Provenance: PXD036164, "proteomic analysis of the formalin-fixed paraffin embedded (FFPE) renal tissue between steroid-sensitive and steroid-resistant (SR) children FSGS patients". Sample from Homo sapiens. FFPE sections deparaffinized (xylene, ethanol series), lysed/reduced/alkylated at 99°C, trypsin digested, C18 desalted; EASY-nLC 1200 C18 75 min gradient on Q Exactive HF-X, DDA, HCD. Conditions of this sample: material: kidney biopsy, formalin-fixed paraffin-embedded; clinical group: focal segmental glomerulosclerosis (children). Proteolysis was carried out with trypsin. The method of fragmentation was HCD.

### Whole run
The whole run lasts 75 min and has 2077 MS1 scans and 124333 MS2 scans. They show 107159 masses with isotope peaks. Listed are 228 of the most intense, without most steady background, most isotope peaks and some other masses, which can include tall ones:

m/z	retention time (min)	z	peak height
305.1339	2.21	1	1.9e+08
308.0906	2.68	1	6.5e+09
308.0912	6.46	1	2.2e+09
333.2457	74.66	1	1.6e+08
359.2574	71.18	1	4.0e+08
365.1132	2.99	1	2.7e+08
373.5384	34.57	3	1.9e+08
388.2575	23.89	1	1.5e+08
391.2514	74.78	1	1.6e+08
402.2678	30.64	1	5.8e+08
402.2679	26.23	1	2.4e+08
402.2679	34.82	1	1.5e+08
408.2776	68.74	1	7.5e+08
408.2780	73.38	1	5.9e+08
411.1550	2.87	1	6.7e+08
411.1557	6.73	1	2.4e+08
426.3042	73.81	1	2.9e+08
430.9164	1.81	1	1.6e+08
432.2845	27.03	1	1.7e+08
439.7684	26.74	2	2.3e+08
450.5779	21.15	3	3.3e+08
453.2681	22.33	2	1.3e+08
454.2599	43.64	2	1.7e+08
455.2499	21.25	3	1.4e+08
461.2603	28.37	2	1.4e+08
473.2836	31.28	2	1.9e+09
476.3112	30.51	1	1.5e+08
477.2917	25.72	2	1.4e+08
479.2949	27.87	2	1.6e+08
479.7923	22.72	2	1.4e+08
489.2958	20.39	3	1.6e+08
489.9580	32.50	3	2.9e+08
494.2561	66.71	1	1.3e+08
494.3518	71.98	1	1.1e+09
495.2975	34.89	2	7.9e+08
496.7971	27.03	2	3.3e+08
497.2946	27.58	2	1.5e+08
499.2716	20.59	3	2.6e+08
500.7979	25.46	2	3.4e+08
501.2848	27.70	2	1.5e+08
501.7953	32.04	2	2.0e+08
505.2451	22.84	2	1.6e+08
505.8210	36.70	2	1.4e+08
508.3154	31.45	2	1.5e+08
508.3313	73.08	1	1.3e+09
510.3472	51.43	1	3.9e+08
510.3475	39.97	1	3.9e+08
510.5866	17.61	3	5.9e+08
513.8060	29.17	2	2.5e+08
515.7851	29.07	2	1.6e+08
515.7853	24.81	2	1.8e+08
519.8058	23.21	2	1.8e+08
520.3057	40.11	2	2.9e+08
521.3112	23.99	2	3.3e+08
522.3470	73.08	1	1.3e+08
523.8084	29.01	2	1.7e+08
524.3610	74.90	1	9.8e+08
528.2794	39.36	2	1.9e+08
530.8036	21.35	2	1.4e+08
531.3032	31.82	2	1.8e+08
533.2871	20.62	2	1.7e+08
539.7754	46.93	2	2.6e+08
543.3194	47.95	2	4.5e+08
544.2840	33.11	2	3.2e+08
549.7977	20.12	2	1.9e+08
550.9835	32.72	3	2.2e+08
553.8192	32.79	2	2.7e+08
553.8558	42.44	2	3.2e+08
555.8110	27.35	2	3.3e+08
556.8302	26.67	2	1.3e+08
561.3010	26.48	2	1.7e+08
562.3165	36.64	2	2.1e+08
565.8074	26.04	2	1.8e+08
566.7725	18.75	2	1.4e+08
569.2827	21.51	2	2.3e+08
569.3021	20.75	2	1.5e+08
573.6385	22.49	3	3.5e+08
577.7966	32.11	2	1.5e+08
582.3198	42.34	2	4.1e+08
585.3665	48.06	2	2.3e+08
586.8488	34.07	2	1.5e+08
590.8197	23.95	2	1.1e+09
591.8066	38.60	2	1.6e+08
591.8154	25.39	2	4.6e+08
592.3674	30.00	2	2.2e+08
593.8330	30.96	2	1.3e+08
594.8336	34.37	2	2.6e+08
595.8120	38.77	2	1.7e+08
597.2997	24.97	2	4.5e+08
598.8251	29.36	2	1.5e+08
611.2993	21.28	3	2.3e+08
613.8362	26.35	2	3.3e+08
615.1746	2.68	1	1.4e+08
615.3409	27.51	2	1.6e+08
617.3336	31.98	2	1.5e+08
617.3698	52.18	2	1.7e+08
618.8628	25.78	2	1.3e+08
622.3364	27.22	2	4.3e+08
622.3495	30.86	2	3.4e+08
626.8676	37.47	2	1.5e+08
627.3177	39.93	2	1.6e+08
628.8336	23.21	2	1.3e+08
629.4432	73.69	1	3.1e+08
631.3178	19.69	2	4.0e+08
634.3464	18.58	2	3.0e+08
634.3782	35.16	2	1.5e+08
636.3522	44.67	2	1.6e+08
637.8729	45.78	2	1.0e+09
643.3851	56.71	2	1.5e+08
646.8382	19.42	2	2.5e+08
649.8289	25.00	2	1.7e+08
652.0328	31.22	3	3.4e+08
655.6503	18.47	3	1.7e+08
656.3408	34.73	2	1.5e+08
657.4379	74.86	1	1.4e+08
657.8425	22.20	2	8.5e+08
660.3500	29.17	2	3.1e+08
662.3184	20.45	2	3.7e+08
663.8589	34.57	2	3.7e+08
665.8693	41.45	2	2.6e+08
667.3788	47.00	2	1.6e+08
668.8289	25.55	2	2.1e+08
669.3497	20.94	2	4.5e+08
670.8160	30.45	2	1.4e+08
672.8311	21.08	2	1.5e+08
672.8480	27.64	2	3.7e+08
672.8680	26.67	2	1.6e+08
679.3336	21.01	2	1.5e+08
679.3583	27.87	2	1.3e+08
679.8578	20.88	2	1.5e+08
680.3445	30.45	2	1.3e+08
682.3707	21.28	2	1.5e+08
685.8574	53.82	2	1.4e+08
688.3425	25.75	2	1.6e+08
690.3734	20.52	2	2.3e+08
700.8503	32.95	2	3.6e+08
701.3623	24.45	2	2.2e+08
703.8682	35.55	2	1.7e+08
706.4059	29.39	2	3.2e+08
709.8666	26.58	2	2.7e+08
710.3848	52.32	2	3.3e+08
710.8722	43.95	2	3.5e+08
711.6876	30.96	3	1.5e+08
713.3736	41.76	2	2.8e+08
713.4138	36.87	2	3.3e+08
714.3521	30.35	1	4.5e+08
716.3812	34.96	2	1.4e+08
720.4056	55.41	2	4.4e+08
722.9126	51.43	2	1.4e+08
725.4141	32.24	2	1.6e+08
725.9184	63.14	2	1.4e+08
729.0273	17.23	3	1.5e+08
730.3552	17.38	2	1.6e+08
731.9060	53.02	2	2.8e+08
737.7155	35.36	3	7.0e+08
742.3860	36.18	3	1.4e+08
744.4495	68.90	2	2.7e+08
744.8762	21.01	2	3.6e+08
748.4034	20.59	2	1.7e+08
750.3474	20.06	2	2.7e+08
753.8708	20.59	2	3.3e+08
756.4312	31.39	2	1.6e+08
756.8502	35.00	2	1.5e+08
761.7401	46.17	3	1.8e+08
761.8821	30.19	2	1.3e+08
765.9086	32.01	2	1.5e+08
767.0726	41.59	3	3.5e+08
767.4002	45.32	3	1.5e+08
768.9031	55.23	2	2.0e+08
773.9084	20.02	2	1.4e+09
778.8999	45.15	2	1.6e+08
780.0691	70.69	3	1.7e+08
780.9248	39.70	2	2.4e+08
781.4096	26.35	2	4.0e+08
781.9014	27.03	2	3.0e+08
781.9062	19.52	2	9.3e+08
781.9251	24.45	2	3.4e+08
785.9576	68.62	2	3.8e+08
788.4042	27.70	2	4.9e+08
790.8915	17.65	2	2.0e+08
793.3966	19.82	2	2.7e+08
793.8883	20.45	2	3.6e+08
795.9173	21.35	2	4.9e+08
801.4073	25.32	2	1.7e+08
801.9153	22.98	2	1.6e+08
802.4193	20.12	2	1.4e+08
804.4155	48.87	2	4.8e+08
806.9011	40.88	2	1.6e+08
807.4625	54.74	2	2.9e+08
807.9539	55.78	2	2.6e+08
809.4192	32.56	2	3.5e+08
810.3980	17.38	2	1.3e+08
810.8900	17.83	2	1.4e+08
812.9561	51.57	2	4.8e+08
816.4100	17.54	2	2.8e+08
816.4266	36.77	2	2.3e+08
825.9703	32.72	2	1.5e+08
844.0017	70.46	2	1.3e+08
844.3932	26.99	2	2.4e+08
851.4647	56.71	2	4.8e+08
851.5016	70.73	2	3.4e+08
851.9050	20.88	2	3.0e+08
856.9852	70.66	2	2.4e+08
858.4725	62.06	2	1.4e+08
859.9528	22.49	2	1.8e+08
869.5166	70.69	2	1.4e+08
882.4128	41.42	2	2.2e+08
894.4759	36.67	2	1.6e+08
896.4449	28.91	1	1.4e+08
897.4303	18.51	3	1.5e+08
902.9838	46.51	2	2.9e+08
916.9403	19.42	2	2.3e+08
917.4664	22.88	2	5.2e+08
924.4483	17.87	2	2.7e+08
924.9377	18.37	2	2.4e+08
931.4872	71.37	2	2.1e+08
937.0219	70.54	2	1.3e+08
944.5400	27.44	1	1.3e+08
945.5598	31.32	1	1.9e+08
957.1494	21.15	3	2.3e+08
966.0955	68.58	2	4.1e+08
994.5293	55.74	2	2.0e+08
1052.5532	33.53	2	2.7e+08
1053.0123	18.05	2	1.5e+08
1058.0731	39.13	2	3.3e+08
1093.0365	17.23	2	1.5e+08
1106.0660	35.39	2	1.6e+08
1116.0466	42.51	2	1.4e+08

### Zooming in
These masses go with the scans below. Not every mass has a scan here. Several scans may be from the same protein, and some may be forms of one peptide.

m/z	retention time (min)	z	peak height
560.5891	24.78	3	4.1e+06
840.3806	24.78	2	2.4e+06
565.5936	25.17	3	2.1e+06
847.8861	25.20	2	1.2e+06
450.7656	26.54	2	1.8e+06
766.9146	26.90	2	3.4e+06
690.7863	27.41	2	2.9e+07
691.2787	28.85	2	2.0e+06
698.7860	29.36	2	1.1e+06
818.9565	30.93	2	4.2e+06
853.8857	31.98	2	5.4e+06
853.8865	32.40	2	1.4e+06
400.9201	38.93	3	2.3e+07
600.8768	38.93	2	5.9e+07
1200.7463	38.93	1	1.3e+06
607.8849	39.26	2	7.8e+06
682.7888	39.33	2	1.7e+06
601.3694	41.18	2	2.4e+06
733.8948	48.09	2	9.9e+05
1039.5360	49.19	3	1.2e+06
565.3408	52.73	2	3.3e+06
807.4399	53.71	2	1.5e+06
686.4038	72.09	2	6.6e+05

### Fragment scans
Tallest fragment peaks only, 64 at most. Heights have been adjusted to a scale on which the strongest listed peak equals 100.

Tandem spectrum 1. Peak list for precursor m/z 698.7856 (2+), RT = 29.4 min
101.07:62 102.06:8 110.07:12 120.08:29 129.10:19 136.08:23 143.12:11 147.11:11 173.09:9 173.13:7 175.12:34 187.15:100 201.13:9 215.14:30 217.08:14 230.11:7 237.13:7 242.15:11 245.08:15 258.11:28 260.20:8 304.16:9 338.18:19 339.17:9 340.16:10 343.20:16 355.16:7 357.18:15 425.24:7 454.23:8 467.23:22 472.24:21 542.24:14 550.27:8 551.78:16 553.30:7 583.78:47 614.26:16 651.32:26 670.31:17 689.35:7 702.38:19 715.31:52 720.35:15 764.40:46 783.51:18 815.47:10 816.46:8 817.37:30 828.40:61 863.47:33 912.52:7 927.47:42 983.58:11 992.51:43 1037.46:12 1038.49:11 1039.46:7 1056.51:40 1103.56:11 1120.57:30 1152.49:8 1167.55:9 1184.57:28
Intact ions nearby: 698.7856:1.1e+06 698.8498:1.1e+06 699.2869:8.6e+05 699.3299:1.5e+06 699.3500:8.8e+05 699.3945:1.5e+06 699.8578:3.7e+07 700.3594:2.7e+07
Candidate peptides: {"DEDGYFQFM(+31.99)GR": "40%"}
From: Acyl-coenzyme A synthetase ACSM2A, mitochondrial (ACSM2A, Q08AH3) (or a close relative), if the peptide is right
Labelled peaks:
101.07,imm Q
102.06,imm E
120.08,imm F
136.08,imm Y
175.12,y1
217.08,a2
245.08,b2
542.24,y4
670.31,y5
817.37,y6
1037.46,y8
1152.49,y9

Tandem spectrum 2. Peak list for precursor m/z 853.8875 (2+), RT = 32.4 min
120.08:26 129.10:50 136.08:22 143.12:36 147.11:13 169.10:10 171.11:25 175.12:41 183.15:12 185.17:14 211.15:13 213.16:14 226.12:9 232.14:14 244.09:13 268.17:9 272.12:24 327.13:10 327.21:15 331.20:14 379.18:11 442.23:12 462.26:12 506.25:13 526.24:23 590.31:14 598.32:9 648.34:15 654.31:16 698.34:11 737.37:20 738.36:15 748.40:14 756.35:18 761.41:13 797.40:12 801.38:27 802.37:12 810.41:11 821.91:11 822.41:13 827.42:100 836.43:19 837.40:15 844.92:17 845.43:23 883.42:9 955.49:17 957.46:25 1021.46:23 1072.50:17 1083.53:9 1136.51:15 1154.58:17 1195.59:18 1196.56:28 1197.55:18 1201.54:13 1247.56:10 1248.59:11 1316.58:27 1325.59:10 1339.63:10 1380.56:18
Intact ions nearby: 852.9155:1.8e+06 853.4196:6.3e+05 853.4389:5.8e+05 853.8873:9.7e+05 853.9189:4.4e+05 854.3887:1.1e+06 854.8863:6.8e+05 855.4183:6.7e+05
Candidate peptides: {"GIK(+27.99)DEDGYFQFM(+15.99)GR": "60%", "(+27.99)-GIKDEDGYFQFM(+15.99)GR": "30%"}
From: Acyl-coenzyme A synthetase ACSM2A, mitochondrial (ACSM2A, Q08AH3) (or a close relative)
Labelled peaks, taking the likeliest candidate:
120.08,imm F
136.08,imm Y
143.12,a2
171.11,b2
175.12,y1
232.14,y2
327.21,b3
379.18,y3
442.23,b4
526.24,y4
590.31,y5-CH4SO
654.31,y5
737.37,y6-CH4SO
801.38,y6
957.46,y8-CH4SO
1021.46,y8
1072.50,y9-CH4SO
1201.54,y10-CH4SO
1380.56,y11

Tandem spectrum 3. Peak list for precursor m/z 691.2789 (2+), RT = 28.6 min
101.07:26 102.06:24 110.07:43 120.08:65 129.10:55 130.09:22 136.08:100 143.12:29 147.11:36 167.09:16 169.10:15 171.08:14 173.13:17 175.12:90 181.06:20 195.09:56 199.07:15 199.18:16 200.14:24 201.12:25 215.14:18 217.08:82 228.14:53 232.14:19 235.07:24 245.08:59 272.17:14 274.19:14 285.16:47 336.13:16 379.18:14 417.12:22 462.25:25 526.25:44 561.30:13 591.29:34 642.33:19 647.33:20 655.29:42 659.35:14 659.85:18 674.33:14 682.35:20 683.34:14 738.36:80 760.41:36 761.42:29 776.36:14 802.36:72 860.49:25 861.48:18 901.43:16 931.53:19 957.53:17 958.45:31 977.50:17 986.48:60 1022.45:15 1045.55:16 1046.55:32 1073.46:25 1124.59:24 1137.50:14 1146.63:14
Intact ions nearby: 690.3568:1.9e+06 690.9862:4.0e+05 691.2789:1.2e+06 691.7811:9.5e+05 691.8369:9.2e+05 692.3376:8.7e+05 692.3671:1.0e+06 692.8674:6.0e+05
Candidate peptides: {"DEDGYFQ(+0.98)FM(+15.99)GR": "99%"}
From: Acyl-coenzyme A synthetase ACSM2A, mitochondrial (ACSM2A, Q08AH3) (or a close relative)
Labelled peaks:
102.06,imm E
120.08,imm F
136.08,imm Y
175.12,y1
217.08,a2
232.14,y2
245.08,b2
417.12,b4
526.25,y4
591.29,y5-CH4SO
655.29,y5
738.36,y6-CH4SO
802.36,y6
958.45,y8-CH4SO
1022.45,y8

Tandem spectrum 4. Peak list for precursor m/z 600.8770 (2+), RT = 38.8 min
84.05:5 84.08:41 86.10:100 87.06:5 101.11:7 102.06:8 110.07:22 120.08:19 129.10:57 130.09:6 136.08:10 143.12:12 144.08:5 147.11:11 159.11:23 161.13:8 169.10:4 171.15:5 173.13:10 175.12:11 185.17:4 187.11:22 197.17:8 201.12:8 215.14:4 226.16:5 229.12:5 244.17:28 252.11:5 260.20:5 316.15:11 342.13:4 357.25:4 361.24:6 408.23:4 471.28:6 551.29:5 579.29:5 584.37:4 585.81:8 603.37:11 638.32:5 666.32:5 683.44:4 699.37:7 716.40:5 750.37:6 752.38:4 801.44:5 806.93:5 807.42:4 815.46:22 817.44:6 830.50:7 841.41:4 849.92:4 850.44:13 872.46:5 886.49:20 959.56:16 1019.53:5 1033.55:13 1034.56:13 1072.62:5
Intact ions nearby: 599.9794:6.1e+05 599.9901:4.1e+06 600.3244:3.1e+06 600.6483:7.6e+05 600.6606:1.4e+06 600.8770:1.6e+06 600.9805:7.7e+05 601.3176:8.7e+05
Candidate peptides: {"KIEFVLNLPK": "99%"}
From: Acyl-coenzyme A synthetase ACSM2A, mitochondrial (ACSM2A, Q08AH3) (or a close relative)
Labelled peaks:
84.05,imm E-H2O
84.08,imm K-NH3
86.10,imm L/I
87.06,imm N
101.11,a1
102.06,imm E
120.08,imm F
129.10,y1-H2O
130.09,y1-NH3
147.11,y1
226.16,y2-H2O
244.17,y2
357.25,y3
471.28,y8-H2O++
584.37,y5
683.44,y6
830.50,y7
959.56,y8
1072.62,y9

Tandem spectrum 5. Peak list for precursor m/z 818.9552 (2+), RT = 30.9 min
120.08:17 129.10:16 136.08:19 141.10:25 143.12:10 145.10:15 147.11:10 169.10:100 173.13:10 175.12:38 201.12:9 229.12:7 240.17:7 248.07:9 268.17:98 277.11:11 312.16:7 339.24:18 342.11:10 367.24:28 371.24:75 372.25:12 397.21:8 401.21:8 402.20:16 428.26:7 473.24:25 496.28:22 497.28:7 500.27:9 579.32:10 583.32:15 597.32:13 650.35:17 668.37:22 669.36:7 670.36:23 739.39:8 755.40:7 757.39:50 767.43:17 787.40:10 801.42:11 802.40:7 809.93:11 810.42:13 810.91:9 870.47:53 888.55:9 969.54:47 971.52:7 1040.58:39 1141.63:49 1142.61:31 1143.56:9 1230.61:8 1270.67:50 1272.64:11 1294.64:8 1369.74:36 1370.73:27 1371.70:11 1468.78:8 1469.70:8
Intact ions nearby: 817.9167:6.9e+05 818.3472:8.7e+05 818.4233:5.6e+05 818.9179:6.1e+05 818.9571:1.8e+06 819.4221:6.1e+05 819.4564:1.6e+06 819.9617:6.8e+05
Candidate peptides: {"PAVVETAVISSPDPVR": "99%"}
From: Acyl-coenzyme A synthetase ACSM2A, mitochondrial (ACSM2A, Q08AH3) (or a close relative)
Labelled peaks:
141.10,a2
169.10,b2
173.13,int IS-CO
175.12,y1
201.12,int IS
229.12,int VE
240.17,a3
268.17,b3
312.16,int DPV
339.24,a4
367.24,b4
371.24,y3
401.21,int VETA
496.28,b5
579.32,b6-H2O
583.32,y5
597.32,b6
650.35,b7-H2O
668.37,b7
670.36,y6
757.39,y7
767.43,b8
870.47,y8
969.54,y9
1040.58,y10
1141.63,y11
1270.67,y12
1369.74,y13

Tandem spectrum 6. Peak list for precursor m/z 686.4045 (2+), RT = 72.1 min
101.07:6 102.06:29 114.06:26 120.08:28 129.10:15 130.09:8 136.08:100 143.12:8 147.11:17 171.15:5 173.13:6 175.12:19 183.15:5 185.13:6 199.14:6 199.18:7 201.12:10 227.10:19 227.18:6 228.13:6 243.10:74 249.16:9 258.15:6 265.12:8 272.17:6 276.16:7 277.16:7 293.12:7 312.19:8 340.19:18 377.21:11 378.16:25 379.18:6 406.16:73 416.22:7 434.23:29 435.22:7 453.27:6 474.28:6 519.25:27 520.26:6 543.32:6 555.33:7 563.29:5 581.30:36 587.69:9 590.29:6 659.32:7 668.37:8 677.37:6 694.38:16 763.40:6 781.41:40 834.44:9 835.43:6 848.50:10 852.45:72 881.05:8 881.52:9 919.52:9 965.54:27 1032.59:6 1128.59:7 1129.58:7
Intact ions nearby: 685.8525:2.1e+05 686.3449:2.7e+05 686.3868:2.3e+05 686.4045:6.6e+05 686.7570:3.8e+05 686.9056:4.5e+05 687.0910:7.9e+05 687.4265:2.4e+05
Candidate peptides: {"(+27.99)-TPIIAGGLFVIDK": "35%"}
From: Polypeptide N-acetylgalactosaminyltransferase 14 (GALNT14, Q96FL9), if the peptide is right
Labelled peaks:
102.06,a1
120.08,imm F
129.10,y1-H2O
130.09,y1-NH3
147.11,y1
227.10,b2
312.19,a3
340.19,b3
453.27,b4
848.50,y8
919.52,y9

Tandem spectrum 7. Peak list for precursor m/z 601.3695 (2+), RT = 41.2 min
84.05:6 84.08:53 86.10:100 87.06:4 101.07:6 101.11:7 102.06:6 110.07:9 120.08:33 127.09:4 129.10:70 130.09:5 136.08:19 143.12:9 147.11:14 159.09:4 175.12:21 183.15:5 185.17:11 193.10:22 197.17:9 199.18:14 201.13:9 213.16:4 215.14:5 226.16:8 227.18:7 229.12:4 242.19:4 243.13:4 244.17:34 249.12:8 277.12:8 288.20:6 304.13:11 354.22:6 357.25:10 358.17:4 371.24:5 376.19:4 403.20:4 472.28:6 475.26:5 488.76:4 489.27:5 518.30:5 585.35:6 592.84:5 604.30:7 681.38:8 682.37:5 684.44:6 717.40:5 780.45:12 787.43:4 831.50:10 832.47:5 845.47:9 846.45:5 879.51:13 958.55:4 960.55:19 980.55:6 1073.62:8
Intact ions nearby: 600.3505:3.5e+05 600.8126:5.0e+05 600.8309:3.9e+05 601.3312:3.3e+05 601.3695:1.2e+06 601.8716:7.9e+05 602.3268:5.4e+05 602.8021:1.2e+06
Against scan 4, this peptide measures about 0.99 Da heavier. Shared peaks include that scan's y1, y2 and y3. Shifted by that mass: scan 4's y5 to 585.35, y7 to 831.50, y8 to 960.55, y9 to 1073.62.
Candidate peptides: {"KIEFVLN(+0.98)LPK": "99%"}
From: Acyl-coenzyme A synthetase ACSM2A, mitochondrial (ACSM2A, Q08AH3) (or a close relative)
Labelled peaks:
84.05,imm E-H2O
84.08,imm K-NH3
86.10,imm L/I
101.11,a1
102.06,imm E
120.08,imm F
129.10,y1-H2O
130.09,y1-NH3
147.11,y1
226.16,y2-H2O
242.19,b2
244.17,y2
357.25,y3
358.17,int EFV-H2O
371.24,b3
376.19,int EFV
472.28,y4
475.26,int FVLN(+0.98)
518.30,b4
585.35,y5
592.84,prec-NH3++
684.44,y6
831.50,y7
845.47,b7
958.55,b8
960.55,y8
1073.62,y9

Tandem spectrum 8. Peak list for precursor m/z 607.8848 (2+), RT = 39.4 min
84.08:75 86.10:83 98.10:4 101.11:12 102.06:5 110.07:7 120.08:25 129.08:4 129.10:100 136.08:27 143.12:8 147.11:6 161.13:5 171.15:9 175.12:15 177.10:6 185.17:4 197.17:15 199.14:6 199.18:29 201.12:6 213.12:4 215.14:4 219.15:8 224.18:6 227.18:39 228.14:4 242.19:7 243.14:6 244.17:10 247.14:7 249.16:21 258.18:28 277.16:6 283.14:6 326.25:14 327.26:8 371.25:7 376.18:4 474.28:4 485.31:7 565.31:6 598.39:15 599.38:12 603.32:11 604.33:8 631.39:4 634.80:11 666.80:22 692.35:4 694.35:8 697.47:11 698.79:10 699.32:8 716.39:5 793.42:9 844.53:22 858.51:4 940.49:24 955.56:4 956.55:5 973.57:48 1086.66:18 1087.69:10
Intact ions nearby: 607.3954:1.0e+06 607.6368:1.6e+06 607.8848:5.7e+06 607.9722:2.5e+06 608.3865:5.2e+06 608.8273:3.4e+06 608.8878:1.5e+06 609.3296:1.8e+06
Candidate peptides: unassigned

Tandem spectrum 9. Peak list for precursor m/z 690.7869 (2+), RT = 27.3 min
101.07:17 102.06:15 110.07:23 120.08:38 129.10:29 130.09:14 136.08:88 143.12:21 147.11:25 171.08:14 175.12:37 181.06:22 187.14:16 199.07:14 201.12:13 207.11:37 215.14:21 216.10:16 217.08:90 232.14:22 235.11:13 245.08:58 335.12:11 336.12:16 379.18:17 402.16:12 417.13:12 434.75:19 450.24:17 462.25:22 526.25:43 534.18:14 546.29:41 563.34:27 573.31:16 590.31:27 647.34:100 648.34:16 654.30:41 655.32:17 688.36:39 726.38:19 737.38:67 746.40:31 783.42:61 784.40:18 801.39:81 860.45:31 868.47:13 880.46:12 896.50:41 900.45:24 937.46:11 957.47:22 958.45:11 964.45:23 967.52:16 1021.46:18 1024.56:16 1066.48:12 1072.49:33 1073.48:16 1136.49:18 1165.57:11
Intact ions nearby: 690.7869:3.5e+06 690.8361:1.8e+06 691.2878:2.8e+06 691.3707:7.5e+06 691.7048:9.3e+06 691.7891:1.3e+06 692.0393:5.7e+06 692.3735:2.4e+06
Relative to scan 3, the neutral mass is about 0.98 Da lighter. Shared peaks include scan 3's b2, b4, y1, y2 and y4. Moved by the same mass: that scan's y5 to 654.30, y6 to 801.39, y8 to 1021.46.
Candidate peptides: {"DEDGYFQFM(+15.99)GR": "99%"}
From: Acyl-coenzyme A synthetase ACSM2A, mitochondrial (ACSM2A, Q08AH3) (or a close relative)
Labelled peaks:
101.07,imm Q
102.06,imm E
120.08,imm F
136.08,imm Y
175.12,y1
217.08,a2
232.14,y2
245.08,b2
336.12,int DGY
379.18,y3
417.13,b4
462.25,y4-CH4SO
526.25,y4
590.31,y5-CH4SO
654.30,y5
737.38,y6-CH4SO
801.39,y6
900.45,y7-CH4SO
957.47,y8-CH4SO
964.45,y7
1021.46,y8
1072.49,y9-CH4SO
1136.49,y9
Looks chimeric with: AGIAHLYGIAGSTNVTGDQVK (3+), giving y1 147.11, y5 546.29, b6 563.34, y6 647.34, b8 783.42, y8 860.45, b9 896.50

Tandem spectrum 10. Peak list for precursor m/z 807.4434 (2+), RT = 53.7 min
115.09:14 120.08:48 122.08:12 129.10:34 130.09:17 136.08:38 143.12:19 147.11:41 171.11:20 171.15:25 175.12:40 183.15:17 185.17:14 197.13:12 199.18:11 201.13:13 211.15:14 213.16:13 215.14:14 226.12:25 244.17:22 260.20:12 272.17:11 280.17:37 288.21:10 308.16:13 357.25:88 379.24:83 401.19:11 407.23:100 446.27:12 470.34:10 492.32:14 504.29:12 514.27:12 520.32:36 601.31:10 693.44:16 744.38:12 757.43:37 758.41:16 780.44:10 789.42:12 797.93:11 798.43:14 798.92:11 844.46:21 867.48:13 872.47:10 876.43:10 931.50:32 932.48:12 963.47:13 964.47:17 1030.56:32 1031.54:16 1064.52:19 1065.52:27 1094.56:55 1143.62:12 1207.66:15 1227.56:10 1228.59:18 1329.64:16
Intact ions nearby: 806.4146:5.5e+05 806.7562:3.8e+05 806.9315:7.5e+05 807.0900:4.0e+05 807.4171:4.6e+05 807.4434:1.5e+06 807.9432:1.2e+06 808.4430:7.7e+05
Candidate peptides: {"(-17.03)-QPVVIYSSPGVM(+15.99)LPK": "99%"}
From: Carnitine O-acetyltransferase (CRAT, P43155)
Labelled peaks:
129.10,y1-H2O
130.09,y1-NH3
136.08,imm Y
147.11,y1
183.15,int LP-CO
185.17,int VI-CO
197.13,int PV
211.15,int LP
213.16,int VI
244.17,y2
280.17,a3
308.16,b3
357.25,y3
379.24,a4
401.19,int PGVM(+15.99)
407.23,b4
492.32,a5
504.29,y4
514.27,int PGVM(+15.99)L
520.32,b5
693.44,y7-CH4SO
757.43,y7
798.43,prec-H2O++
798.92,prec-NH3++
844.46,y8
931.50,y9
1030.56,y10-CH4SO
1094.56,y10
1207.66,y11

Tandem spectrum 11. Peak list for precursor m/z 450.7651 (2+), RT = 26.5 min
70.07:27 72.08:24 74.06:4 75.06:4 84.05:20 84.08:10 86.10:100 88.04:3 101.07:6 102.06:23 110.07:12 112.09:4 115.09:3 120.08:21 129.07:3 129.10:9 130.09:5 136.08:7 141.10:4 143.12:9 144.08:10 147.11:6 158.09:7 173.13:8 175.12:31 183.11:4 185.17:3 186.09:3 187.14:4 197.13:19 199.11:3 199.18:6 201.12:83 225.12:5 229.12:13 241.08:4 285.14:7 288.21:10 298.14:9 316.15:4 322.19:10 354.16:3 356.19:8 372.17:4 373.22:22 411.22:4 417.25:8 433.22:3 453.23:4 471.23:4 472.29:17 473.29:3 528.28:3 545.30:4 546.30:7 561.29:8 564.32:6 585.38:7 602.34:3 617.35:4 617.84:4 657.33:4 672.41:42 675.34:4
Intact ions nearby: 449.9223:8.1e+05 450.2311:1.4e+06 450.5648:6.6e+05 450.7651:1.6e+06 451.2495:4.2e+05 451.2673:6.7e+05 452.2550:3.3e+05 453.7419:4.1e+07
Candidate peptides: {"DISLVPTR": "98%"}
From: Pleckstrin homology domain-containing family A member 6 (PLEKHA6, Q9Y2H5)
Labelled peaks:
70.07,imm P
72.08,imm V
74.06,imm T
86.10,imm L/I
88.04,a1
112.09,imm R-NH3
158.09,y1-NH3
175.12,y1
197.13,int VP
199.11,int PT
201.12,a2
229.12,b2
298.14,b3-H2O
316.15,b3
373.22,y3
411.22,b4-H2O
472.29,y4
585.38,y5
672.41,y6

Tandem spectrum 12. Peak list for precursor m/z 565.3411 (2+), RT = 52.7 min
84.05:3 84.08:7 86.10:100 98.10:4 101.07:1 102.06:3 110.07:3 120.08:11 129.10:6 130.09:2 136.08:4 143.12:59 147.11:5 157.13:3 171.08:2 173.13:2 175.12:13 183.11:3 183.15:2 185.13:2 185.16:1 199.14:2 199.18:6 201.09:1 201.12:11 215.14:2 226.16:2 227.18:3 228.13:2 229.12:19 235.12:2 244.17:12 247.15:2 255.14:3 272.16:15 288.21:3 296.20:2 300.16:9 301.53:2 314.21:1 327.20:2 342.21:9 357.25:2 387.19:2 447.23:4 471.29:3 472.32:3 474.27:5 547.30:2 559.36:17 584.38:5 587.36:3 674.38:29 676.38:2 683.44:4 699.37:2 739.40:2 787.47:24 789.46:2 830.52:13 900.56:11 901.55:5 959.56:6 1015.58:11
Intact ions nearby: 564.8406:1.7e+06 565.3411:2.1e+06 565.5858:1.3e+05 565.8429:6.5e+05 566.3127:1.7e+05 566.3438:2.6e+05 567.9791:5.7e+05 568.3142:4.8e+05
Compared with scan 4, the neutral mass is about 71.07 Da lighter. Recurring here: that scan's y1, y2, y3, y5, y6, y7 and y8.
Candidate peptides: {"(+57.02)-IEFVLNLPK": "85%"}
From: Acyl-coenzyme A synthetase ACSM2A, mitochondrial (ACSM2A, Q08AH3) (or a close relative)
Labelled peaks:
84.05,imm E-H2O
84.08,imm K-NH3
86.10,imm L/I
102.06,imm E
120.08,imm F
129.10,y1-H2O
130.09,y1-NH3
143.12,a1
147.11,y1
226.16,y2-H2O
228.13,int LN
244.17,y2
247.15,int FV
272.16,a2
300.16,b2
327.20,int VLN
357.25,y3
447.23,b3
471.29,y4
474.27,int FVLN
584.38,y5
683.44,y6
830.52,y7
959.56,y8

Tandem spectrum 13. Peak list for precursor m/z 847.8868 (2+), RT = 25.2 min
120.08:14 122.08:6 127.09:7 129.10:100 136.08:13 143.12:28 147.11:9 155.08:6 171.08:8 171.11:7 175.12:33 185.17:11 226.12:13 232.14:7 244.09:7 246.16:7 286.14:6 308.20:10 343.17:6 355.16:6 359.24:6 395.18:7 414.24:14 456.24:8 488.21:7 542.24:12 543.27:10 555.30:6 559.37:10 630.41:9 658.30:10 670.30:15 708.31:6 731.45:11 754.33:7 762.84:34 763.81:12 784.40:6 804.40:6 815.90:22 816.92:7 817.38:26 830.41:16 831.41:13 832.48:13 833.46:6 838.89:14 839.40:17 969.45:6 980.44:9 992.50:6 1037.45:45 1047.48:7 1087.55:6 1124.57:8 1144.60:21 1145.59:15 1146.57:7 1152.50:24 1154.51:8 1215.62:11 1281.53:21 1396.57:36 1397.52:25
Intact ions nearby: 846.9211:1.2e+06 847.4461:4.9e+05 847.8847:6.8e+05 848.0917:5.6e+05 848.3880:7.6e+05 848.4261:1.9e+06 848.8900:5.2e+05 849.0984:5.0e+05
Candidate peptides: {"GIKDEDGYFQFM(+31.99)GR": "90%"}
From: Acyl-coenzyme A synthetase ACSM2A, mitochondrial (ACSM2A, Q08AH3) (or a close relative)
Labelled peaks:
120.08,imm F
136.08,imm Y
143.12,a2
171.11,b2
175.12,y1
232.14,y2
395.18,y3
414.24,b4
542.24,y4
658.30,b6
670.30,y5
754.33,y12-NH3++
762.84,y12++
817.38,y6
838.89,prec-H2O++
839.40,prec-H2O++ isotope
980.44,y7
1037.45,y8
1152.50,y9
1281.53,y10
1396.57,y11

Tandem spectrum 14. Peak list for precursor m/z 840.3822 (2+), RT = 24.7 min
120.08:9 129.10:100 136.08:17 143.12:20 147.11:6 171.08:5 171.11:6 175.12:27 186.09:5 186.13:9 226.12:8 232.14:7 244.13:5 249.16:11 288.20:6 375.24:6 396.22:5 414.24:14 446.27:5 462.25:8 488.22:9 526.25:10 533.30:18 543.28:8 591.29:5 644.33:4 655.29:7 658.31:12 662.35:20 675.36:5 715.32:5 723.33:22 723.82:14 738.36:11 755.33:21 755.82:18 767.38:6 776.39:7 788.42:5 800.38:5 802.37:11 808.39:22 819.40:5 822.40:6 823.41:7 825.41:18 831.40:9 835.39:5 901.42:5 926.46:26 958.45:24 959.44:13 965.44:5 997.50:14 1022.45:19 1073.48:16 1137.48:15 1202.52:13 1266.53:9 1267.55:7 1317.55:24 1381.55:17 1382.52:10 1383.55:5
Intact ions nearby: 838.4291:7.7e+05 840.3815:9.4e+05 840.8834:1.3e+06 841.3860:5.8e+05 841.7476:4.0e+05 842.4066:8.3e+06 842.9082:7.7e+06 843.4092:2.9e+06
Compared with scan 3, this peptide measures about 298.21 Da heavier. The peaks in common include scan 3's y1, y2, y4, y5, y6 and y8. Shifted by that mass: that scan's b2 to 543.28 (b5 here), b4 to 715.32 (b7 here).
Candidate peptides: {"GIKDEDGYFQ(+0.98)FM(+15.99)GR": "99%"}
From: Acyl-coenzyme A synthetase ACSM2A, mitochondrial (ACSM2A, Q08AH3) (or a close relative)
Labelled peaks:
120.08,imm F
136.08,imm Y
143.12,a2
171.11,b2
175.12,y1
232.14,y2
396.22,b4-H2O
414.24,b4
462.25,y4-CH4SO
526.25,y4
543.28,b5
591.29,y5-CH4SO
655.29,y5
658.31,b6
715.32,b7
723.33,y12-CH4SO++
738.36,y6-CH4SO
755.33,y12++
802.37,y6
958.45,y8-CH4SO
965.44,y7
1022.45,y8
1073.48,y9-CH4SO
1137.48,y9
1202.52,y10-CH4SO
1266.53,y10
1317.55,y11-CH4SO
1381.55,y11

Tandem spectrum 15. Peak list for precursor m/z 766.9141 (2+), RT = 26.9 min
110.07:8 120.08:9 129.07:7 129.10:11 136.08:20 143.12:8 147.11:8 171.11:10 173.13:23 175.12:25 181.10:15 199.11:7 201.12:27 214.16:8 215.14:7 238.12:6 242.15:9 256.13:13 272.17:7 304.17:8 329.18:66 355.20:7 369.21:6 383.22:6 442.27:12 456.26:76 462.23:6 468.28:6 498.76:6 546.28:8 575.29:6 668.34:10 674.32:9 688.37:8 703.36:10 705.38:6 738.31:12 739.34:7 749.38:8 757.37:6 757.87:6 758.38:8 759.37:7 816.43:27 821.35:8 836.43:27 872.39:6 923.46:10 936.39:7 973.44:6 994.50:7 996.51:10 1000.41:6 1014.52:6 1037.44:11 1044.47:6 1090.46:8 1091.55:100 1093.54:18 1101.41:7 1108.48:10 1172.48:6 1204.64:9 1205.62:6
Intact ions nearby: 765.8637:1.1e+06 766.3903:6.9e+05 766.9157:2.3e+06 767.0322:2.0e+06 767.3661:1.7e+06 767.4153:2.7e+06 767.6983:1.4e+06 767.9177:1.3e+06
Candidate peptides: {"SLQLPASPAPDPSPR": "99%"}
From: Pleckstrin homology domain-containing family A member 6 (PLEKHA6, Q9Y2H5)
Labelled peaks:
173.13,a2
175.12,y1
201.12,b2
214.16,int LQ-CO
238.12,int PAS-H2O
242.15,int LQ
256.13,int PAS
272.17,y2
329.18,b3
369.21,int LPAS
442.27,b4
456.26,y4
462.23,y9++
546.28,y11++
668.34,y6
836.43,y8
923.46,y9
994.50,y10
1091.55,y11
1204.64,y12

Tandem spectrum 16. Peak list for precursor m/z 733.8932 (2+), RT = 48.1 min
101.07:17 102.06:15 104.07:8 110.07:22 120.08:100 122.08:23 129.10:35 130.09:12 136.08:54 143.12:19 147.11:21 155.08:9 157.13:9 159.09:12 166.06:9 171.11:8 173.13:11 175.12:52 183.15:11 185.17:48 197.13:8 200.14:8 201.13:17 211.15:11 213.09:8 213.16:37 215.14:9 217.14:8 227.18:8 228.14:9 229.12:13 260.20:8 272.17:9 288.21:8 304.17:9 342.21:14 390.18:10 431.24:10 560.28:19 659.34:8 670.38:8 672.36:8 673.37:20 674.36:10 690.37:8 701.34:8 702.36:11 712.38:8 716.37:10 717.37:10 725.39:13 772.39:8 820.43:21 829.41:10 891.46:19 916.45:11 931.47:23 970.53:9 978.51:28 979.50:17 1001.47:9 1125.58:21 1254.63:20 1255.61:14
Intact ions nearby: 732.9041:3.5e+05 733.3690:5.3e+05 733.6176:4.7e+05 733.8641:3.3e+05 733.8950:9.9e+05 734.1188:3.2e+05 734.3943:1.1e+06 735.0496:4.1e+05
Candidate peptides: {"LVEFSAFLEQQR": "99%"}
From: Transcriptional enhancer factor TEF-1 (TEAD1, P28347)
Labelled peaks:
101.07,imm Q
102.06,imm E
120.08,imm F
175.12,y1
185.17,a2
213.16,b2
342.21,b3
431.24,y3
560.28,y4
673.37,y5
820.43,y6
891.46,y7
978.51,y8
1125.58,y9
1254.63,y10

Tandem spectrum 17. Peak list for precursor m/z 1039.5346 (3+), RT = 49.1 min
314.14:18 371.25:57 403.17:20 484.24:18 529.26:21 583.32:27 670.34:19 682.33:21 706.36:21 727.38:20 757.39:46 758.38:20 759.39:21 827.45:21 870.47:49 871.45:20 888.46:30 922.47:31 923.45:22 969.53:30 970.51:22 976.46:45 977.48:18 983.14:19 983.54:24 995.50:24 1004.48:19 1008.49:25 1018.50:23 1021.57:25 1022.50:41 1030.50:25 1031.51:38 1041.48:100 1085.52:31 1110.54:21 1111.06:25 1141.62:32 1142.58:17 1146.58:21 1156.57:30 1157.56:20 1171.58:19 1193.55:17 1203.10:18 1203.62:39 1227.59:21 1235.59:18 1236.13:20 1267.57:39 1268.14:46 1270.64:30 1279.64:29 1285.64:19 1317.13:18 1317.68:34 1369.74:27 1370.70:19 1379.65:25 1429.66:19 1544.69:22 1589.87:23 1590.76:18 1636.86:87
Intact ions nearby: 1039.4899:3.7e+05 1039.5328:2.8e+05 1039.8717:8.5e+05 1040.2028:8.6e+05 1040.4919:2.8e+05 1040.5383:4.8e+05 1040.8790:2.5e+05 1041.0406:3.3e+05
Candidate peptides: {"IGPSEVENALM(+15.99)EH(+57.02)PAVVETAVISSPDPVR": "25%", "IGPSEVENALM(+15.99)E(+57.02)HPAVVETAVISSPDPVR": "5%"}
From: Acyl-coenzyme A synthetase ACSM2A, mitochondrial (ACSM2A, Q08AH3), if the peptide is right
Labelled peaks, taking the likeliest candidate:
371.25,y3
484.24,b5
583.32,b6
670.34,y6
757.39,y7
870.47,y8
969.53,y9
1030.50,b19-NH3++
1141.62,y11
1157.56,b11
1171.58,b22-H2O++
1203.10,y22++
1270.64,y12
1369.74,y13
1636.86,y16

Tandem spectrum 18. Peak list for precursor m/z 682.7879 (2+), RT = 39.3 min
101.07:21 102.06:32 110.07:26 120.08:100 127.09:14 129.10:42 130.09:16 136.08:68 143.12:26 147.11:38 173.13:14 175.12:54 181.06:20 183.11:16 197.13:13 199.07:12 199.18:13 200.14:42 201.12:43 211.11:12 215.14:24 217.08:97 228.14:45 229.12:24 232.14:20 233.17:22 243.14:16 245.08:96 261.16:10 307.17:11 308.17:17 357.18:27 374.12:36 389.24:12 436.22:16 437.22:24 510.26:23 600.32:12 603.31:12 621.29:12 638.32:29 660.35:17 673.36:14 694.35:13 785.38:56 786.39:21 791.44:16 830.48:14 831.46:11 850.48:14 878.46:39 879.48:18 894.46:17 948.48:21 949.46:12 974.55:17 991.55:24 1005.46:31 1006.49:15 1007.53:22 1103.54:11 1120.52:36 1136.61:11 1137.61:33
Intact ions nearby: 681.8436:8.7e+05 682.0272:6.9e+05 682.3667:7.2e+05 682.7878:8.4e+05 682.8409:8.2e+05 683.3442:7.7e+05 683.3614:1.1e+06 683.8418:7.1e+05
Against scan 9, this peptide measures about 16.00 Da lighter. Shared peaks include scan 9's b2, y1 and y2. Shifted by that mass: that scan's y4 to 510.26, y5 to 638.32, y6 to 785.38, y8 to 1005.46.
Candidate peptides: {"DEDGYFQFMGR": "99%"}
From: Acyl-coenzyme A synthetase ACSM2A, mitochondrial (ACSM2A, Q08AH3) (or a close relative)
Labelled peaks:
101.07,imm Q
102.06,imm E
120.08,imm F
136.08,imm Y
175.12,y1
217.08,a2
232.14,y2
245.08,b2
510.26,y4
621.29,y5-NH3
638.32,y5
785.38,y6
1005.46,y8

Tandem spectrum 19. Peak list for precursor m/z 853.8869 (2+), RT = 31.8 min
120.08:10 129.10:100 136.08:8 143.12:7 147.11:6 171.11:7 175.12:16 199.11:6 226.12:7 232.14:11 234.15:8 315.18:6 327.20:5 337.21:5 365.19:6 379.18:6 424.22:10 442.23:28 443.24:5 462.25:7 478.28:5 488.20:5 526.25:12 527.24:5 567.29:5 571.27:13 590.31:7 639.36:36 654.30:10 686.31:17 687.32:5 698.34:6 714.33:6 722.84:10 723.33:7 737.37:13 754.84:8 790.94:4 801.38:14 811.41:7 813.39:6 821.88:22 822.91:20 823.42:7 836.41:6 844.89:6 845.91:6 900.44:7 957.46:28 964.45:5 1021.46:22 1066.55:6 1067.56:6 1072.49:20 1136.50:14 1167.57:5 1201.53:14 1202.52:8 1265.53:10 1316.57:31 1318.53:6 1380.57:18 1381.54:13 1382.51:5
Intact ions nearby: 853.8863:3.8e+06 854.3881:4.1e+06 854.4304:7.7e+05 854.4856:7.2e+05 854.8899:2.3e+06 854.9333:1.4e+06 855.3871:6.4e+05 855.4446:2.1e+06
Against scan 14, this peptide measures about 27.01 Da heavier. Recurring here: scan 14's y1, y2 and y4.
Candidate peptides: {"(+27.99)-GIKDEDGYFQFM(+15.99)GR": "85%"}
From: Acyl-coenzyme A synthetase ACSM2A, mitochondrial (ACSM2A, Q08AH3) (or a close relative)
Labelled peaks:
120.08,imm F
136.08,imm Y
171.11,a2
175.12,y1
199.11,b2
232.14,y2
315.18,y3-CH4SO
327.20,b3
379.18,y3
424.22,b4-H2O
442.23,b4
462.25,y4-CH4SO
526.25,y4
571.27,b5
590.31,y5-CH4SO
654.30,y5
686.31,b6
737.37,y6-CH4SO
754.84,y12++
801.38,y6
821.88,prec-CH4SO++
900.44,y7-CH4SO
957.46,y8-CH4SO
964.45,y7
1021.46,y8
1072.49,y9-CH4SO
1136.50,y9
1201.53,y10-CH4SO
1265.53,y10
1316.57,y11-CH4SO
1380.57,y11

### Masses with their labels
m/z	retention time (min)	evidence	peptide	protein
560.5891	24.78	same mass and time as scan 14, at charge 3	GIKDEDGYFQ(+0.98)FM(+15.99)GR	ACSM2A (or a close relative)
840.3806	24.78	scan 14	GIKDEDGYFQ(+0.98)FM(+15.99)GR	ACSM2A (or a close relative)
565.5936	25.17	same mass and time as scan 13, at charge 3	GIKDEDGYFQFM(+31.99)GR	ACSM2A (or a close relative)
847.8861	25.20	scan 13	GIKDEDGYFQFM(+31.99)GR	ACSM2A (or a close relative)
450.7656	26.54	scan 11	DISLVPTR	PLEKHA6
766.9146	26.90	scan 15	SLQLPASPAPDPSPR	PLEKHA6
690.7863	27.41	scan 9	DEDGYFQFM(+15.99)GR	ACSM2A (or a close relative)
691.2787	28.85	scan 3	DEDGYFQ(+0.98)FM(+15.99)GR	ACSM2A (or a close relative)
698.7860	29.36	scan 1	DEDGYFQFM(+31.99)GR (only a guess)	ACSM2A (or a close relative), if the peptide is right
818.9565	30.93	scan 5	PAVVETAVISSPDPVR	ACSM2A (or a close relative)
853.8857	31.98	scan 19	(+27.99)-GIKDEDGYFQFM(+15.99)GR	ACSM2A (or a close relative)
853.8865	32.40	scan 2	GIK(+27.99)DEDGYFQFM(+15.99)GR (site uncertain)	ACSM2A (or a close relative)
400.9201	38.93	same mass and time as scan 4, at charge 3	KIEFVLNLPK	ACSM2A (or a close relative)
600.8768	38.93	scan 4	KIEFVLNLPK	ACSM2A (or a close relative)
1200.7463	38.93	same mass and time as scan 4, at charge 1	KIEFVLNLPK	ACSM2A (or a close relative)
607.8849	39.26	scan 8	unknown	-
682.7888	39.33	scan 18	DEDGYFQFMGR	ACSM2A (or a close relative)
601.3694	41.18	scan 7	KIEFVLN(+0.98)LPK	ACSM2A (or a close relative)
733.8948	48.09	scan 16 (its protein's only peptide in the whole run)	LVEFSAFLEQQR	TEAD1 (rests on one peptide)
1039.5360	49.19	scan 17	IGPSEVENALM(+15.99)EH(+57.02)PAVVETAVISSPDPVR (only a guess)	ACSM2A, if the peptide is right
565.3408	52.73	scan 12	(+57.02)-IEFVLNLPK	ACSM2A (or a close relative)
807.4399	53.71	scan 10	(-17.03)-QPVVIYSSPGVM(+15.99)LPK	CRAT
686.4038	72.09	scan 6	(+27.99)-TPIIAGGLFVIDK (only a guess)	GALNT14, if the peptide is right

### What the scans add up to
- Scans 2, 3, 4, 5, 7, 9, 12, 13, 14, 18 and 19: 5 peptides of Acyl-coenzyme A synthetase ACSM2A, mitochondrial (ACSM2A, Q08AH3). These scans cover residues 448-461, 486-501 and 543-552 of its 577 residues. Each could also come from a close relative. Scans 1 and 17 may belong here too.
- Scans 11 and 15: 2 peptides of Pleckstrin homology domain-containing family A member 6 (PLEKHA6, Q9Y2H5). These scans cover residues 747-754 and 842-856 of its 1048 residues.